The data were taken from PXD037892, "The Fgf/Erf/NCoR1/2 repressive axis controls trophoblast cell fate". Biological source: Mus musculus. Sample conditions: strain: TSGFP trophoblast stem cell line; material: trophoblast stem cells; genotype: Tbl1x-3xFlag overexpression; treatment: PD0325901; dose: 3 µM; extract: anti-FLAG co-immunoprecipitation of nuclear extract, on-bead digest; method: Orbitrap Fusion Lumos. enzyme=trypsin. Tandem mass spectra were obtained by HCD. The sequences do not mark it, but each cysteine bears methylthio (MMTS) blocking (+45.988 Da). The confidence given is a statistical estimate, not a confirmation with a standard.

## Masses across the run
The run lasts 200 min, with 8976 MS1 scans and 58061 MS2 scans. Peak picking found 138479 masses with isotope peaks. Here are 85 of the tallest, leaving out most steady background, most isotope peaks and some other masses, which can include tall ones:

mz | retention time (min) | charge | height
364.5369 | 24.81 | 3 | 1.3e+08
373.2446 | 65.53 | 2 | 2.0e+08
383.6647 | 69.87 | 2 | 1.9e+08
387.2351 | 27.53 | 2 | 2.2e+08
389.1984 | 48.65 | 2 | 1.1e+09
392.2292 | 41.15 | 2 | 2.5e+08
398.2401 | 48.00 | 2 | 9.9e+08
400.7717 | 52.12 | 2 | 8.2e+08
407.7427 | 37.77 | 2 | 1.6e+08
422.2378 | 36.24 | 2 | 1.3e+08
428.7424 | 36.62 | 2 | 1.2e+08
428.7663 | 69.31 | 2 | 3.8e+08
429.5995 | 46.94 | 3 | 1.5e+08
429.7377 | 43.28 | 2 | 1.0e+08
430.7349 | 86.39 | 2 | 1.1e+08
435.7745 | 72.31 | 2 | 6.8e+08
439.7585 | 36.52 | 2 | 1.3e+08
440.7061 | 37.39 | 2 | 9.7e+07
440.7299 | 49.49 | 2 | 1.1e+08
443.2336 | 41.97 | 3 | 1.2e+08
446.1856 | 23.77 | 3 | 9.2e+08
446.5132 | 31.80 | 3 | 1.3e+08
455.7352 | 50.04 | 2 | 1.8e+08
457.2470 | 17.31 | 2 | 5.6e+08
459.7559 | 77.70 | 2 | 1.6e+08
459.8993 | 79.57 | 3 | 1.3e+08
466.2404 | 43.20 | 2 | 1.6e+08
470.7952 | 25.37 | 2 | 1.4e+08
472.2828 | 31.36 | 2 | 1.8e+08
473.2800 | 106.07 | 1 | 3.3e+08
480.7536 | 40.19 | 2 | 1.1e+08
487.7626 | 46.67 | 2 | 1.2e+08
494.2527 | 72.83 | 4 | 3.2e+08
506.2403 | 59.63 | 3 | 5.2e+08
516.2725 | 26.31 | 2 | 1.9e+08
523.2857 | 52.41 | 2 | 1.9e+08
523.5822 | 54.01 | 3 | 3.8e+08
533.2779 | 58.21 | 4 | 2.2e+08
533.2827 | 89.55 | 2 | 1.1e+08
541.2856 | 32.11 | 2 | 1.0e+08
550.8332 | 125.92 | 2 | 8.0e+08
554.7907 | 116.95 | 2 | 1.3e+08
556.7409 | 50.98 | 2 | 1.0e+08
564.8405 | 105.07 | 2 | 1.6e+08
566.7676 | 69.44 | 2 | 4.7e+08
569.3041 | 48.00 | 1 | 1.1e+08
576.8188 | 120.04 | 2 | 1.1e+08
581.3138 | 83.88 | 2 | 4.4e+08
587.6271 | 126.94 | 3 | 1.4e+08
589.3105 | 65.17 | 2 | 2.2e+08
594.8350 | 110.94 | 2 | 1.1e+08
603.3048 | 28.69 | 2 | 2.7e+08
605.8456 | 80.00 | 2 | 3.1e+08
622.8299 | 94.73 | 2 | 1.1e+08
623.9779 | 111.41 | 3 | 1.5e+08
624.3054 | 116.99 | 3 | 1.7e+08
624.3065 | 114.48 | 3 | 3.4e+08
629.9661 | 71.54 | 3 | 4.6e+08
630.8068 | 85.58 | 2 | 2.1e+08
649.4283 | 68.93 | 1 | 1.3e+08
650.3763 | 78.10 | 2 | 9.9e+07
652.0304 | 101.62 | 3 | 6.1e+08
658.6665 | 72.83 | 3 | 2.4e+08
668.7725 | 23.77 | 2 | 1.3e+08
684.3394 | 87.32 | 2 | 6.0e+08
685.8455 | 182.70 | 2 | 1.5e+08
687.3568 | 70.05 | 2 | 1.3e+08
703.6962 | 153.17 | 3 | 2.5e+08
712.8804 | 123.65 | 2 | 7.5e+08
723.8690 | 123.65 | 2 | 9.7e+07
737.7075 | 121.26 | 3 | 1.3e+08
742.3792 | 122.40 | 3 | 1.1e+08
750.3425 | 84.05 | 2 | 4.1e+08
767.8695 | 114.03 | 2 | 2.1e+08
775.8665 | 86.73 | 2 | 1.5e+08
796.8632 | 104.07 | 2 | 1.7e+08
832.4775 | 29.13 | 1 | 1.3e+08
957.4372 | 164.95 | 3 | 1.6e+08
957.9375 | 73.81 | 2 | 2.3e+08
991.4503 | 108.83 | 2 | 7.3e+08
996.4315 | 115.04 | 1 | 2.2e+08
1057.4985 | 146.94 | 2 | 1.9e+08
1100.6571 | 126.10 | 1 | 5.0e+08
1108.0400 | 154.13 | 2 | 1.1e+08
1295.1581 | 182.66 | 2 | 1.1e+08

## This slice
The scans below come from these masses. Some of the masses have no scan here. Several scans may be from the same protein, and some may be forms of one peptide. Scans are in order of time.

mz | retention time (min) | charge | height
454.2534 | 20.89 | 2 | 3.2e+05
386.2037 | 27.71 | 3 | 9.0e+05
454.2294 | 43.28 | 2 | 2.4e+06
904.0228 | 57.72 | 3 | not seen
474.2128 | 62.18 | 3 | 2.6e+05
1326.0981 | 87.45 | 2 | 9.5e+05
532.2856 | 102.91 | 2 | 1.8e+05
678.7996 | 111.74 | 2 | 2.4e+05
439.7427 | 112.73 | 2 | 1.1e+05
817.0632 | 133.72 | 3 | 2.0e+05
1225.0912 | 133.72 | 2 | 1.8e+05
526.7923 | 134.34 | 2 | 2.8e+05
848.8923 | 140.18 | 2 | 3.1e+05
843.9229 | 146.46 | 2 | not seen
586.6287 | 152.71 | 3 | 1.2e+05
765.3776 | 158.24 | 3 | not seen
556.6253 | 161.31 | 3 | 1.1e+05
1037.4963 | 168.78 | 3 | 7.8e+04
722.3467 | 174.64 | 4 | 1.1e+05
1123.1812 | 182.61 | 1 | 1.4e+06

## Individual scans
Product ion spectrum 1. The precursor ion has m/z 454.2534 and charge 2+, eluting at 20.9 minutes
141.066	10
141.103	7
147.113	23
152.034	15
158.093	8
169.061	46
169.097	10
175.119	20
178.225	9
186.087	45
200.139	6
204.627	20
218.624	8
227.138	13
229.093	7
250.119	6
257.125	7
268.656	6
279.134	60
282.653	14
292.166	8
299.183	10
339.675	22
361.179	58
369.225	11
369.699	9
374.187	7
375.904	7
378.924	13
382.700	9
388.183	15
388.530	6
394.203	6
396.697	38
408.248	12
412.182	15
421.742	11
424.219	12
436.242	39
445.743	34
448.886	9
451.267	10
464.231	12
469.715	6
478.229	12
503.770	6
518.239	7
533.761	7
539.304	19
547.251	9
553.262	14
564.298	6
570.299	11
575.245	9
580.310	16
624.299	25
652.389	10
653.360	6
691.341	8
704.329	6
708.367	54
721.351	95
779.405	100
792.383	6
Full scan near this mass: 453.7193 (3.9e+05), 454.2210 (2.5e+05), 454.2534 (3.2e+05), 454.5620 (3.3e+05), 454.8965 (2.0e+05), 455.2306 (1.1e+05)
Fragment matches: 175.119 is y1, 451.267 is y3, 580.310 is y4, 708.367 is y5, 779.405 is y6, 200.139 is b2, 158.093 is y1-NH3, 691.341 is y5-NH3, 445.743 is prec-NH3 2+
Match: KAQEYIR
Conf.: 0.98

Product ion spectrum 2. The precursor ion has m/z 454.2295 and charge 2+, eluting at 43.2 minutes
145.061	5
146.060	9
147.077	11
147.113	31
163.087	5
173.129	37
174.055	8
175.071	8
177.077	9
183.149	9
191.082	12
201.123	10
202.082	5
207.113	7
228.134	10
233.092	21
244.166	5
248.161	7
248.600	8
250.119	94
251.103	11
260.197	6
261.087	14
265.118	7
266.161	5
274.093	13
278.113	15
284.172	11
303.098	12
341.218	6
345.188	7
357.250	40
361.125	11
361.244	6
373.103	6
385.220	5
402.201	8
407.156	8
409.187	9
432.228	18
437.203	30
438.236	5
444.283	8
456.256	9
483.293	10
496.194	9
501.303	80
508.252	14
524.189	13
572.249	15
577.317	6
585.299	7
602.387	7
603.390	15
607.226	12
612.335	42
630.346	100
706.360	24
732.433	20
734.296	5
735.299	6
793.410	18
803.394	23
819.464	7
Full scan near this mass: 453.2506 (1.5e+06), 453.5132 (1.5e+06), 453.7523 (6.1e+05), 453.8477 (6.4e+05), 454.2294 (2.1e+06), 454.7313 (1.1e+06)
Fragment matches: none
Match: unassigned

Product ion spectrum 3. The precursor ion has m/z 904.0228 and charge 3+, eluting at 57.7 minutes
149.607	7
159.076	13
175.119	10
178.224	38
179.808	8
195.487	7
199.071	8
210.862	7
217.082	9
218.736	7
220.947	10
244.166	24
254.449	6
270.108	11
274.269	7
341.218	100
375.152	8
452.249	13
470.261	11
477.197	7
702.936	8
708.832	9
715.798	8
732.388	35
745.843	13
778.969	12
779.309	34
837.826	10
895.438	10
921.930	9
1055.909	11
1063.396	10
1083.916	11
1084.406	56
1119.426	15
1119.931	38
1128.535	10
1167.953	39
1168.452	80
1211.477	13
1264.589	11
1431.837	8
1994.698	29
Fragment matches: 244.166 is y2, 341.218 is y3, 470.261 is y4, 1083.916 is y20 2+, 1119.426 is y21 2+, 1167.953 is y22 2+, 1211.477 is y23 2+, 159.076 is b2, 375.152 is b4, 452.249 is y4-H2O, 837.826 is y14-H2O 2+, 270.108 is b3-H2O, 1119.931 is y21 2+ iso1, 1168.452 is y22 2+ iso1
Match: ASESPAGGGSSECRDGEEEENDEPPK at M+1
Conf.: 0.90

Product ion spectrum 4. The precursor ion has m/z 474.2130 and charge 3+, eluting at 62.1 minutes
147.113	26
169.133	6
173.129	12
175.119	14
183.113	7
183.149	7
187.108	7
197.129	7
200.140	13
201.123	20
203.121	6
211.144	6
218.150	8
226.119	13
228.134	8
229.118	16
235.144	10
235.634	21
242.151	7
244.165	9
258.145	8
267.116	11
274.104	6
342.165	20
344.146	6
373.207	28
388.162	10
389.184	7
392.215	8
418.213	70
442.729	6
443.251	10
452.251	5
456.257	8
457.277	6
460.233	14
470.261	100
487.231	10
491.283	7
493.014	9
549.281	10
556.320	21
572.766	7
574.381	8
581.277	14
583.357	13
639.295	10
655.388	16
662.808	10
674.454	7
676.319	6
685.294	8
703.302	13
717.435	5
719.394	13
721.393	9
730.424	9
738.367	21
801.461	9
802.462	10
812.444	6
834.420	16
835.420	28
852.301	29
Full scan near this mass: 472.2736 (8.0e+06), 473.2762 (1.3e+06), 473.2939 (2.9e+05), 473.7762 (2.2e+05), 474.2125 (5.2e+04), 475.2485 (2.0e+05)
Fragment matches: 147.113 is y1, 373.207 is y3, 187.108 is y3 2+, 470.261 is y4, 235.634 is y4 2+, 388.162 is b3, 487.231 is b4, 703.302 is b6, 852.301 is b7, 258.145 is y2-H2O, 452.251 is y4-H2O, 685.294 is b6-H2O
Match: YSHVSECVPPEK
Conf.: 0.99

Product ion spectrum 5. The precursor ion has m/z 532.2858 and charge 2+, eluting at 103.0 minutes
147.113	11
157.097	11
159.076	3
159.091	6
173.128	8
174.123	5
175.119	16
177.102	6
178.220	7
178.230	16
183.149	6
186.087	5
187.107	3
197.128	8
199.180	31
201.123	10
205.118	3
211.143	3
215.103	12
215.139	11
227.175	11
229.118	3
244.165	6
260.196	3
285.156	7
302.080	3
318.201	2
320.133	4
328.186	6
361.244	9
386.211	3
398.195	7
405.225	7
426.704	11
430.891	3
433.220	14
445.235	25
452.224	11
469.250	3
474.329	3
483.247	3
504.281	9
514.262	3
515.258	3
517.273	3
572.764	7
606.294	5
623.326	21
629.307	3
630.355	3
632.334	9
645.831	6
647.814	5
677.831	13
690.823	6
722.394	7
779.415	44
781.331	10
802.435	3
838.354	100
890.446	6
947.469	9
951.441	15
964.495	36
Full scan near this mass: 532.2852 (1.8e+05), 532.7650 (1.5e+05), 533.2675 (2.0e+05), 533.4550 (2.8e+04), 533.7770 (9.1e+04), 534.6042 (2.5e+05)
Fragment matches: 147.113 is y1, 260.196 is y2, 361.244 is y3, 474.329 is y4, 623.326 is y5, 722.394 is y6, 779.415 is y7, 964.495 is y9, 157.097 is b2, 285.156 is b3, 606.294 is y5-NH3, 890.446 is y8-NH3, 445.235 is y8-H2O 2+, 947.469 is y9-NH3
Match: VGQGVCLTLK
Conf.: 0.99
Likely interfering peptide: LLGCQSIER (2+), giving 175.119 is y1, 227.175 is b2, 504.281 is y4, 632.334 is y5, 781.331 is y6, 838.354 is y7, 951.441 is y8

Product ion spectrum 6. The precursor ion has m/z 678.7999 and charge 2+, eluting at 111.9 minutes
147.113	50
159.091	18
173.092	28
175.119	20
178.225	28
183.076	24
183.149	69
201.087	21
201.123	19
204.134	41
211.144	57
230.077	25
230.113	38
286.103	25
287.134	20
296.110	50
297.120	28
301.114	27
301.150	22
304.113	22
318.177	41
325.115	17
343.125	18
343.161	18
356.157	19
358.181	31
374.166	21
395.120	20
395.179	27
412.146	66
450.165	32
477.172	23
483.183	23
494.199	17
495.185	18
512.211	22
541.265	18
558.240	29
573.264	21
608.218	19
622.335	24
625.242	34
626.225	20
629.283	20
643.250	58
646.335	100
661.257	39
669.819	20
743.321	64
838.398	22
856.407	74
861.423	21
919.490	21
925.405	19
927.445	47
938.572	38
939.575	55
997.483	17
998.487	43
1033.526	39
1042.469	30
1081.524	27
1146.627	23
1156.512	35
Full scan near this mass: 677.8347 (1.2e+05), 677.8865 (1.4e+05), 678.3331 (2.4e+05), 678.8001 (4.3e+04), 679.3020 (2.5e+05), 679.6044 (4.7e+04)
Fragment matches: 147.113 is y1, 296.110 is y2, 395.179 is y3, 558.240 is y4, 629.283 is y5, 743.321 is y6, 856.407 is y7, 927.445 is y8, 1042.469 is y9, 1156.512 is y10, 201.087 is b2, 183.076 is b2-H2O, 297.120 is b3-H2O, 412.146 is b4-H2O, 483.183 is b5-H2O, 173.092 is a2, 287.134 is a3, 301.114 is AND internal
Match: EANDALNAYVCK
Conf.: 0.99

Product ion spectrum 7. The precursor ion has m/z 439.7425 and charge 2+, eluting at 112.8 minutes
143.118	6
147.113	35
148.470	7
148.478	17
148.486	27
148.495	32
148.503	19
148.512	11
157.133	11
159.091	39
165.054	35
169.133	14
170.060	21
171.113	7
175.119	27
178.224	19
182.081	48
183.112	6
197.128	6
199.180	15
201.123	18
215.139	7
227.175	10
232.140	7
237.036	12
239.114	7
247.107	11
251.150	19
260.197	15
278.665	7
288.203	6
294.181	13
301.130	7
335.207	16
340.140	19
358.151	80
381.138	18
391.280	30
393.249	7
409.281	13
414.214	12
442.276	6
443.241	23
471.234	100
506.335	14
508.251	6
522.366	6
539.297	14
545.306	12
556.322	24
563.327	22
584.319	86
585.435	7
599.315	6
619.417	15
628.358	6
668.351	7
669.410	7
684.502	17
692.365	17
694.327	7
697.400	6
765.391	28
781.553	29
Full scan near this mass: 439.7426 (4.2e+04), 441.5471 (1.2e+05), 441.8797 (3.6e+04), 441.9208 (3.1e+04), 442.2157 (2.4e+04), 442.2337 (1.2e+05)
Fragment matches: 182.081 is y1, 545.306 is y4, 765.391 is y6, 171.113 is b2, 471.234 is b4, 584.319 is b5, 697.400 is b6, 143.118 is a2, 443.241 is a4, 556.322 is a5, 669.410 is a6, 358.151 is GYH internal, 414.214 is YHL internal
Match: IGYHLLY
Conf.: 0.98

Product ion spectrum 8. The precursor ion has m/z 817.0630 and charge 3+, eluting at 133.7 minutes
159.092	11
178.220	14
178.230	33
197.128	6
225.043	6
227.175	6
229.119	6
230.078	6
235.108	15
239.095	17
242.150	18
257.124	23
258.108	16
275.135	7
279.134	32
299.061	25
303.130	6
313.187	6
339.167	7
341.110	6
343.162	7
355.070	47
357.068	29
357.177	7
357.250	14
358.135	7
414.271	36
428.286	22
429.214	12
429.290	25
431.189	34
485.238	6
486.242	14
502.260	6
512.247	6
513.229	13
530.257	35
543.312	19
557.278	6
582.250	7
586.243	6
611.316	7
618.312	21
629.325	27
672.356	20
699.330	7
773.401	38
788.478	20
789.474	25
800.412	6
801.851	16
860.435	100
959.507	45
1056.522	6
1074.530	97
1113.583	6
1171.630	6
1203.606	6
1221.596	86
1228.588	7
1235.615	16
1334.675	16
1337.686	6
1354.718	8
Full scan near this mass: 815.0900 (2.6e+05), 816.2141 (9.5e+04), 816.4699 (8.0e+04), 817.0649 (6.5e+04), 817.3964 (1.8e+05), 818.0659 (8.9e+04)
Fragment matches: 357.250 is y3, 414.271 is y4, 543.312 is y5, 672.356 is y6, 773.401 is y7, 860.435 is y8, 959.507 is y9, 1074.530 is y10, 1221.596 is y11, 1334.675 is y12, 303.130 is b3, 431.189 is b4, 530.257 is b5, 629.325 is b6, 1228.588 is b11, 1056.522 is y10-H2O, 512.247 is b5-H2O, 513.229 is b5-NH3, 611.316 is b6-H2O, 275.135 is a3, 502.260 is a5, 229.119 is VE internal, 230.078 is DN internal, 257.124 is QQ internal, 258.108 is EQ internal, 339.167 is VEQ-H2O internal, 343.162 is DNL internal, 357.177 is VEQ internal, 358.135 is QDN internal
Match: SSQQVVEQDNLFDVSTEEGPIK
Conf.: 0.99

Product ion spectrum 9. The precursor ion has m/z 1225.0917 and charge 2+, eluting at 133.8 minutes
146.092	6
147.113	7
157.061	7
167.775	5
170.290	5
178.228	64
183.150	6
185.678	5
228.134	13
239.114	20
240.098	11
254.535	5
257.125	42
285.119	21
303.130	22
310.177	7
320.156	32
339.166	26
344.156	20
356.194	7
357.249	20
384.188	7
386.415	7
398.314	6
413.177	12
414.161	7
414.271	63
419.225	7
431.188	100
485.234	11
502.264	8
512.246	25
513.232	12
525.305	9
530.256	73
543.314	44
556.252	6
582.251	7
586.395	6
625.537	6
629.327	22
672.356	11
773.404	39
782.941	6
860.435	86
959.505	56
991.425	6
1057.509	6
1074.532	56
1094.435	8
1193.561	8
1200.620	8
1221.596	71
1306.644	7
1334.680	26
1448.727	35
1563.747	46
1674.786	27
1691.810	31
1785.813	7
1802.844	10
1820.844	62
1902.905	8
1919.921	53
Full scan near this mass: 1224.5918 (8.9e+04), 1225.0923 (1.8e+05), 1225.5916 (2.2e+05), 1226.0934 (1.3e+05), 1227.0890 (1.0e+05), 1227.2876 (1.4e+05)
Same neutral mass as scan 8, at another charge and at about the same time. Recurring here: scan 8's y5, y6, y7, y8, y9, y10, y11 and y12.
Fragment matches: 147.113 is y1, 357.249 is y3, 414.271 is y4, 543.314 is y5, 672.356 is y6, 773.404 is y7, 860.435 is y8, 959.505 is y9, 1074.532 is y10, 1221.596 is y11, 1334.680 is y12, 1448.727 is y13, 1563.747 is y14, 1691.810 is y15, 1820.844 is y16, 1919.921 is y17, 303.130 is b3, 431.188 is b4, 530.256 is b5, 629.327 is b6, 525.305 is y5-H2O, 1057.509 is y10-NH3, 1674.786 is y15-NH3, 1802.844 is y16-H2O, 1902.905 is y17-NH3, 157.061 is b2-H2O, 285.119 is b3-H2O, 413.177 is b4-H2O, 414.161 is b4-NH3, 512.246 is b5-H2O, 513.232 is b5-NH3, 502.264 is a5, 228.134 is QV internal, 257.125 is QQ internal, 344.156 is SQQ internal, 356.194 is QQV internal
Match: SSQQVVEQDNLFDVSTEEGPIK
Conf.: 0.99

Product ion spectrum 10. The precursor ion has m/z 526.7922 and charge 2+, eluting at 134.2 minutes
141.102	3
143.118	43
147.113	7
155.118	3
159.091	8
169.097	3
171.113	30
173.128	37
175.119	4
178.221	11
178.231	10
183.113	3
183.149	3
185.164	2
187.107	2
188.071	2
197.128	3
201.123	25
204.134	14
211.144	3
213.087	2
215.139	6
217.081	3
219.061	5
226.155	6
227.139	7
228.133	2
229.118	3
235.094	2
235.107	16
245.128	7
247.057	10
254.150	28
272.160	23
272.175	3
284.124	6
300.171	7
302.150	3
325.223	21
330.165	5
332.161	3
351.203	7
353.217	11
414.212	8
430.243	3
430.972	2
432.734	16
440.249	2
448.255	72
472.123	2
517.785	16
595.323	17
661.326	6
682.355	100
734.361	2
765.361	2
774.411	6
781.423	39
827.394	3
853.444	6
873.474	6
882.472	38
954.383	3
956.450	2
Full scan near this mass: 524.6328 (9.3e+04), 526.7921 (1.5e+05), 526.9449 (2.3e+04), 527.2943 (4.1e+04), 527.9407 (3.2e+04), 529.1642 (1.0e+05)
Fragment matches: 147.113 is y1, 204.134 is y2, 351.203 is y3, 448.255 is y4, 595.323 is y5, 682.355 is y6, 781.423 is y7, 882.472 is y8, 171.113 is b2, 272.160 is b3, 187.107 is y2-NH3, 430.243 is y4-H2O, 432.734 is y8-H2O 2+, 254.150 is b3-H2O, 353.217 is b4-H2O, 440.249 is b5-H2O, 143.118 is a2, 517.785 is prec-H2O 2+, 173.128 is TV-CO internal, 183.113 is TV-H2O internal, 197.128 is LT-H2O internal, 201.123 is TV internal, 215.139 is LT internal, 235.107 is SF internal, 245.128 is FP internal, 302.150 is PFG internal, 332.161 is SFP internal
Match: GLTVSFPFGK
Conf.: 0.99

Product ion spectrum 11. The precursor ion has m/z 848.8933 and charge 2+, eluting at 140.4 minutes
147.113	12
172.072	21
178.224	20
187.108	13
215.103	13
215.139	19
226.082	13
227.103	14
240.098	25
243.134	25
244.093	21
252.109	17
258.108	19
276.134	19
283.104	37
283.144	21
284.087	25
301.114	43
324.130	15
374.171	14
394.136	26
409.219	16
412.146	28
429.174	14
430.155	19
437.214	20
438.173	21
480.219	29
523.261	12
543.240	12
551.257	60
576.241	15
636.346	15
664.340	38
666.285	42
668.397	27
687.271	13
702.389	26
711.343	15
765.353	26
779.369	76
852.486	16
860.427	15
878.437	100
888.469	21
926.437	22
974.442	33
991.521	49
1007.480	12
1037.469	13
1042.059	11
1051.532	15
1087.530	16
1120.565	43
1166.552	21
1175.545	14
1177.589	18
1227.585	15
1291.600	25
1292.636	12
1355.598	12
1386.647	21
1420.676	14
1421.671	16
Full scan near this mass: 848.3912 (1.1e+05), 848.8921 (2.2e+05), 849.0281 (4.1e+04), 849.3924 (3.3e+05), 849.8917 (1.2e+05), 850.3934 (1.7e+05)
Fragment matches: 147.113 is y1, 668.397 is y6, 852.486 is y8, 1175.545 is y11, 374.171 is b3
Match: FPEFCSSPSPPVEVK at M+1
Conf.: 0.50

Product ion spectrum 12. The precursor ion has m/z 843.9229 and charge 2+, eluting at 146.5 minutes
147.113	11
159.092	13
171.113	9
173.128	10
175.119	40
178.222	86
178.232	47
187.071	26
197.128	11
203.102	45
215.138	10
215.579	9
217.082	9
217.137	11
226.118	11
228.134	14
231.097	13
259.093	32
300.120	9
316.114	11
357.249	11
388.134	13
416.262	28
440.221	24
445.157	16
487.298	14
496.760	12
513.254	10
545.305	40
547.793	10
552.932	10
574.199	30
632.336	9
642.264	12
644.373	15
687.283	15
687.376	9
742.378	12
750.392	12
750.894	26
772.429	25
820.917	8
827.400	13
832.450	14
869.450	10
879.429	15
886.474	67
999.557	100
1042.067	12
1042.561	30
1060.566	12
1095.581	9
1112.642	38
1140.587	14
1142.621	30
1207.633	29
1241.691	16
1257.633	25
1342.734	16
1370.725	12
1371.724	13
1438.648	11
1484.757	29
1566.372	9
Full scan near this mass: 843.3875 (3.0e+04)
Fragment matches: 175.119 is y1, 416.262 is y3, 545.305 is y4, 644.373 is y5, 772.429 is y6, 886.474 is y7, 999.557 is y8, 1112.642 is y9, 1241.691 is y10, 1370.725 is y11, 750.392 is y12 2+, 187.071 is b2, 316.114 is b3, 445.157 is b4, 574.199 is b5, 687.283 is b6, 869.450 is y7-NH3, 388.134 is EEE internal, 750.894 is y12 2+ iso1, 1371.724 is y11 iso1
Match: ADEEEILNQVEQLR at M+1
Conf.: 0.99

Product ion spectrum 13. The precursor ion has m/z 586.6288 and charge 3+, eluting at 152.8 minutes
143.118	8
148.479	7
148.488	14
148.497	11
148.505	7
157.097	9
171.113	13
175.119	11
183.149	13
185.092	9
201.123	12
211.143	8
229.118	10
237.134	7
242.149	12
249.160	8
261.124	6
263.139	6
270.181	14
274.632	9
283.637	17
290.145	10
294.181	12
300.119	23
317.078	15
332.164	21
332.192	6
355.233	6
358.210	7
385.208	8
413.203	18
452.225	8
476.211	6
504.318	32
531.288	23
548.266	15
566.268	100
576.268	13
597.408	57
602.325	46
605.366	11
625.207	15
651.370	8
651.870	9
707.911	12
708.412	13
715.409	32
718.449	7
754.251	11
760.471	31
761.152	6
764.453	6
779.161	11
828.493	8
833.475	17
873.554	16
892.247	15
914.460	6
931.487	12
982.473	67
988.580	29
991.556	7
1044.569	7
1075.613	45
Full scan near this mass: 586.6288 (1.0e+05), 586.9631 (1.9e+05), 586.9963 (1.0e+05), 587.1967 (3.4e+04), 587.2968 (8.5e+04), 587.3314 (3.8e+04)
Fragment matches: 294.181 is y2, 504.318 is y4, 605.366 is y5, 718.449 is y6, 833.475 is y7, 982.473 is y8, 237.134 is b2, 452.225 is b4, 566.268 is b5, 283.637 is b5 2+, 332.164 is b6 2+, 274.632 is b5-H2O 2+, 358.210 is PIF internal
Match: HVNTNPLCDLTPIFK
Conf.: 0.99

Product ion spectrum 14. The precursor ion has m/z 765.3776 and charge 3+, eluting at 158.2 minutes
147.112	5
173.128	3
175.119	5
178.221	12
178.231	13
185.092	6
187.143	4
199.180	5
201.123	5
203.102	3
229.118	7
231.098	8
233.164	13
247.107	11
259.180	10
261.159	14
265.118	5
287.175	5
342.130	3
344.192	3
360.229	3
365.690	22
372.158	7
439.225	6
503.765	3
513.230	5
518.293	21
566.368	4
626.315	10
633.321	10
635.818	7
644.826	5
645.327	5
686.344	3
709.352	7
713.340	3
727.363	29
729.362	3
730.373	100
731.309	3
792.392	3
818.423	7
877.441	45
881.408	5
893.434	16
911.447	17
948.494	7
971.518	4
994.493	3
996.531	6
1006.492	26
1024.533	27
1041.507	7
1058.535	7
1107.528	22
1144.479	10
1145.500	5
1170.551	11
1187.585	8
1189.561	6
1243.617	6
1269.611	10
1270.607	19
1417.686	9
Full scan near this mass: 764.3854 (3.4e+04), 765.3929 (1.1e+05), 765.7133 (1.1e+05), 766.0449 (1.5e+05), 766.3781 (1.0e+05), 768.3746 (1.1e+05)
Fragment matches: 175.119 is y1, 518.293 is y4, 633.321 is y5, 730.373 is y6, 365.690 is y6 2+, 877.441 is y7, 439.225 is y7 2+, 1006.492 is y8, 1107.528 is y9, 1270.607 is y10, 513.230 is b4, 626.315 is b5, 727.363 is b6, 911.447 is b8, 1024.533 is b9, 1187.585 is b10, 644.826 is b11 2+, 1417.686 is b12, 709.352 is b12 2+, 713.340 is y6-NH3, 893.434 is b8-H2O, 503.765 is b9-H2O 2+, 635.818 is b11-H2O 2+, 199.180 is a2, 996.531 is a9, 173.128 is SI-CO internal, 185.092 is PS internal, 201.123 is SI internal, 203.102 is TE-CO internal, 231.098 is TE internal, 247.107 is YT-H2O internal, 265.118 is YT internal, 342.130 is PDE internal, 645.327 is b11 2+ iso1
Match: LLCHLTPSIYTEFPDETLR
Conf.: 0.99

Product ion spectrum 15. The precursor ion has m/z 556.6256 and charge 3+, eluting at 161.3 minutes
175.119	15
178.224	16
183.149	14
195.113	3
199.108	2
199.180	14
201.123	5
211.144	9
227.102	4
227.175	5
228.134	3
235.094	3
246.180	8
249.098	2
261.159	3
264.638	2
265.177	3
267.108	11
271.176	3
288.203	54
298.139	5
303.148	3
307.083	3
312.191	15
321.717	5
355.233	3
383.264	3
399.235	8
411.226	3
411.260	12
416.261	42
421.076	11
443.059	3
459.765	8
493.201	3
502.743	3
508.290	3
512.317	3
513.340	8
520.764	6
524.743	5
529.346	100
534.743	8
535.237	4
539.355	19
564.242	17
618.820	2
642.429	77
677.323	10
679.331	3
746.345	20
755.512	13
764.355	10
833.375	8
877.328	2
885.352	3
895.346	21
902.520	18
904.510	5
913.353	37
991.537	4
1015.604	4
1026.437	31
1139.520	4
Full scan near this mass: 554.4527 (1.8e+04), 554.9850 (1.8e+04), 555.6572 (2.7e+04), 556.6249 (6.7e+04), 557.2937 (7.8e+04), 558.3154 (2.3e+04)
Fragment matches: 175.119 is y1, 288.203 is y2, 416.261 is y3, 529.346 is y4, 265.177 is y4 2+, 642.429 is y5, 321.717 is y5 2+, 755.512 is y6, 904.510 is y7, 991.537 is y8, 267.108 is b2, 493.201 is b4, 564.242 is b5, 677.323 is b6, 764.355 is b7, 913.353 is b8, 1026.437 is b9, 1139.520 is b10, 271.176 is y2-NH3, 399.235 is y3-NH3, 512.317 is y4-NH3, 249.098 is b2-H2O, 746.345 is b7-H2O, 895.346 is b8-H2O, 885.352 is a8, 199.108 is PE-CO internal, 199.180 is LL-CO internal, 201.123 is LS internal, 227.102 is PE internal, 227.175 is LL internal, 298.139 is PEA internal, 355.233 is LLQ internal, 411.226 is PEAL internal
Match: EHPEALSCLLLQLR
Conf.: 0.99

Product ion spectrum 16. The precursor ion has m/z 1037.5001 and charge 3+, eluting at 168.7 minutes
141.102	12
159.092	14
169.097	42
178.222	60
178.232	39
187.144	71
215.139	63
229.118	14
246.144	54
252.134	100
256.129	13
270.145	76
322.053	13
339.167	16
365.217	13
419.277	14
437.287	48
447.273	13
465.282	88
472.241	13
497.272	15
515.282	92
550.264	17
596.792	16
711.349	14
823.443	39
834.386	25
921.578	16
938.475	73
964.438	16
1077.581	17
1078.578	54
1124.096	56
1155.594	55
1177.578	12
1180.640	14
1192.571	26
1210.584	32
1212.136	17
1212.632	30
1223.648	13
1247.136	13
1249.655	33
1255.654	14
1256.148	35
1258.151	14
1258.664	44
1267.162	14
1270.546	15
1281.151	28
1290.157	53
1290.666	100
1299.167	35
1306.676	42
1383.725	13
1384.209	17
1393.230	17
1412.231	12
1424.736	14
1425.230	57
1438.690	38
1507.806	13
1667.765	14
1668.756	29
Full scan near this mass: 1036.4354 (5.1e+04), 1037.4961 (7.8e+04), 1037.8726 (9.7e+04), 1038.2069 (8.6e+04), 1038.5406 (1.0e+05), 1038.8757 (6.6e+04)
Fragment matches: 1077.581 is y9, 1249.655 is y11, 1306.676 is y12, 322.053 is b3, 1078.578 is y9 iso1
Match: CGDYEGALTAYTQALSLGATPQDQAILHR at M+1
Conf.: 0.60
Alternatives: AGSSPTQGAQNEAPRLSTSPATRDEAASPGAK [0.05]
Another sequence also explains some of the peaks.

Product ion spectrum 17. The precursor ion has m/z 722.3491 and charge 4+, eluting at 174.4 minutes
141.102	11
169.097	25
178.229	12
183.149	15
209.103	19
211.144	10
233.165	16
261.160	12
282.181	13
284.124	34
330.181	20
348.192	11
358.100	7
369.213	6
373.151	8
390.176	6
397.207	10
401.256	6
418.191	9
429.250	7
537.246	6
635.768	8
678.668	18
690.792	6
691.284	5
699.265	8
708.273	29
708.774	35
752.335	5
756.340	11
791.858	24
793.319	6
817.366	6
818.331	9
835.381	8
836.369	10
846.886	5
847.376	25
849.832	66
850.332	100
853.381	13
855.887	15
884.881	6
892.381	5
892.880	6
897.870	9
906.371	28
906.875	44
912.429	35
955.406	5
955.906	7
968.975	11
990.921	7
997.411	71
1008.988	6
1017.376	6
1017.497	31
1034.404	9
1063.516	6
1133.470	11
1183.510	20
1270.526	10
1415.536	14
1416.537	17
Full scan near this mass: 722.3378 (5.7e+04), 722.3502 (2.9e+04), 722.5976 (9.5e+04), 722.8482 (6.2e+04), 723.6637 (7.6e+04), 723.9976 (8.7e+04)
Fragment matches: 1034.404 is y9, 1133.470 is y10, 1270.526 is y11, 635.768 is y11 2+, 756.340 is y13 2+, 791.858 is y14 2+, 855.887 is y15 2+, 912.429 is y16 2+, 968.975 is y17 2+, 1017.497 is y18 2+, 678.668 is y18 3+, 390.176 is b3, 537.246 is b4, 752.335 is b6, 853.381 is b7, 1063.516 is b9, 1017.376 is y9-NH3, 690.792 is y12-H2O 2+, 691.284 is y12-NH3 2+, 846.886 is y15-H2O 2+, 847.376 is y15-NH3 2+, 1008.988 is y18-NH3 2+, 373.151 is b3-NH3
Match: QNFFSQTPILQALQHVQASCDEAHK
Conf.: 0.99

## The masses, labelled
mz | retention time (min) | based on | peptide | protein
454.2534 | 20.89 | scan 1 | KAQEYIR | Pdcd11
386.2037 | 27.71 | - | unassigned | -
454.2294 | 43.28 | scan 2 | unassigned | -
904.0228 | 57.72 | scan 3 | ASESPAGGGSSECRDGEEEENDEPPK at M+1 | Nup50
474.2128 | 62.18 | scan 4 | YSHVSECVPPEK | Pdcd11
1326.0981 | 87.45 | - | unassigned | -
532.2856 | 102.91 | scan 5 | VGQGVCLTLK | Pdcd11
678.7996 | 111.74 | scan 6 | EANDALNAYVCK | Ints3
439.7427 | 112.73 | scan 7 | IGYHLLY | Ints3
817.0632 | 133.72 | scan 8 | SSQQVVEQDNLFDVSTEEGPIK | Pdcd11
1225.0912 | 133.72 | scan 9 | SSQQVVEQDNLFDVSTEEGPIK | Pdcd11
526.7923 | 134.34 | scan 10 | GLTVSFPFGK | Pdcd11
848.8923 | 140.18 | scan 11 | FPEFCSSPSPPVEVK at M+1 (uncertain) | Ints3, if the peptide is right
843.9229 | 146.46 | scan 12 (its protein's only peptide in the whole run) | ADEEEILNQVEQLR at M+1 | Smg6 (rests on one peptide)
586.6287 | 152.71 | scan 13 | HVNTNPLCDLTPIFK | Nup50
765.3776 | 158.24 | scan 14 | LLCHLTPSIYTEFPDETLR | Ints3
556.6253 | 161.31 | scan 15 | EHPEALSCLLLQLR | Ints3
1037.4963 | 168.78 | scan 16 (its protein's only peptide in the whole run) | CGDYEGALTAYTQALSLGATPQDQAILHR at M+1 (uncertain) | Unc45a, if the peptide is right (rests on one peptide)
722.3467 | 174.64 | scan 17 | QNFFSQTPILQALQHVQASCDEAHK | Ints3
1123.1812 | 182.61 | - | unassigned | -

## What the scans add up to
- Scans 1, 4, 5, 8, 9 and 10: 5 peptides of Protein RRP5 homolog (Pdcd11, Q6NS46). These scans cover residues 22-43, 219-225, 972-981, 1256-1265 and 1364-1375 of its 1862 residues.
- Scans 3 and 13: 2 peptides of Nuclear pore complex protein Nup50 (Nup50, Q9JIH2). These scans cover residues 173-187 and 319-344 of its 466 residues.
- Scans 6, 7, 14, 15 and 17: 5 peptides of Integrator complex subunit 3 (Ints3, Q7TPD0). These scans cover residues 69-80, 685-691, 736-754, 834-847 and 938-962 of its 1041 residues. Scan 11 may belong here too.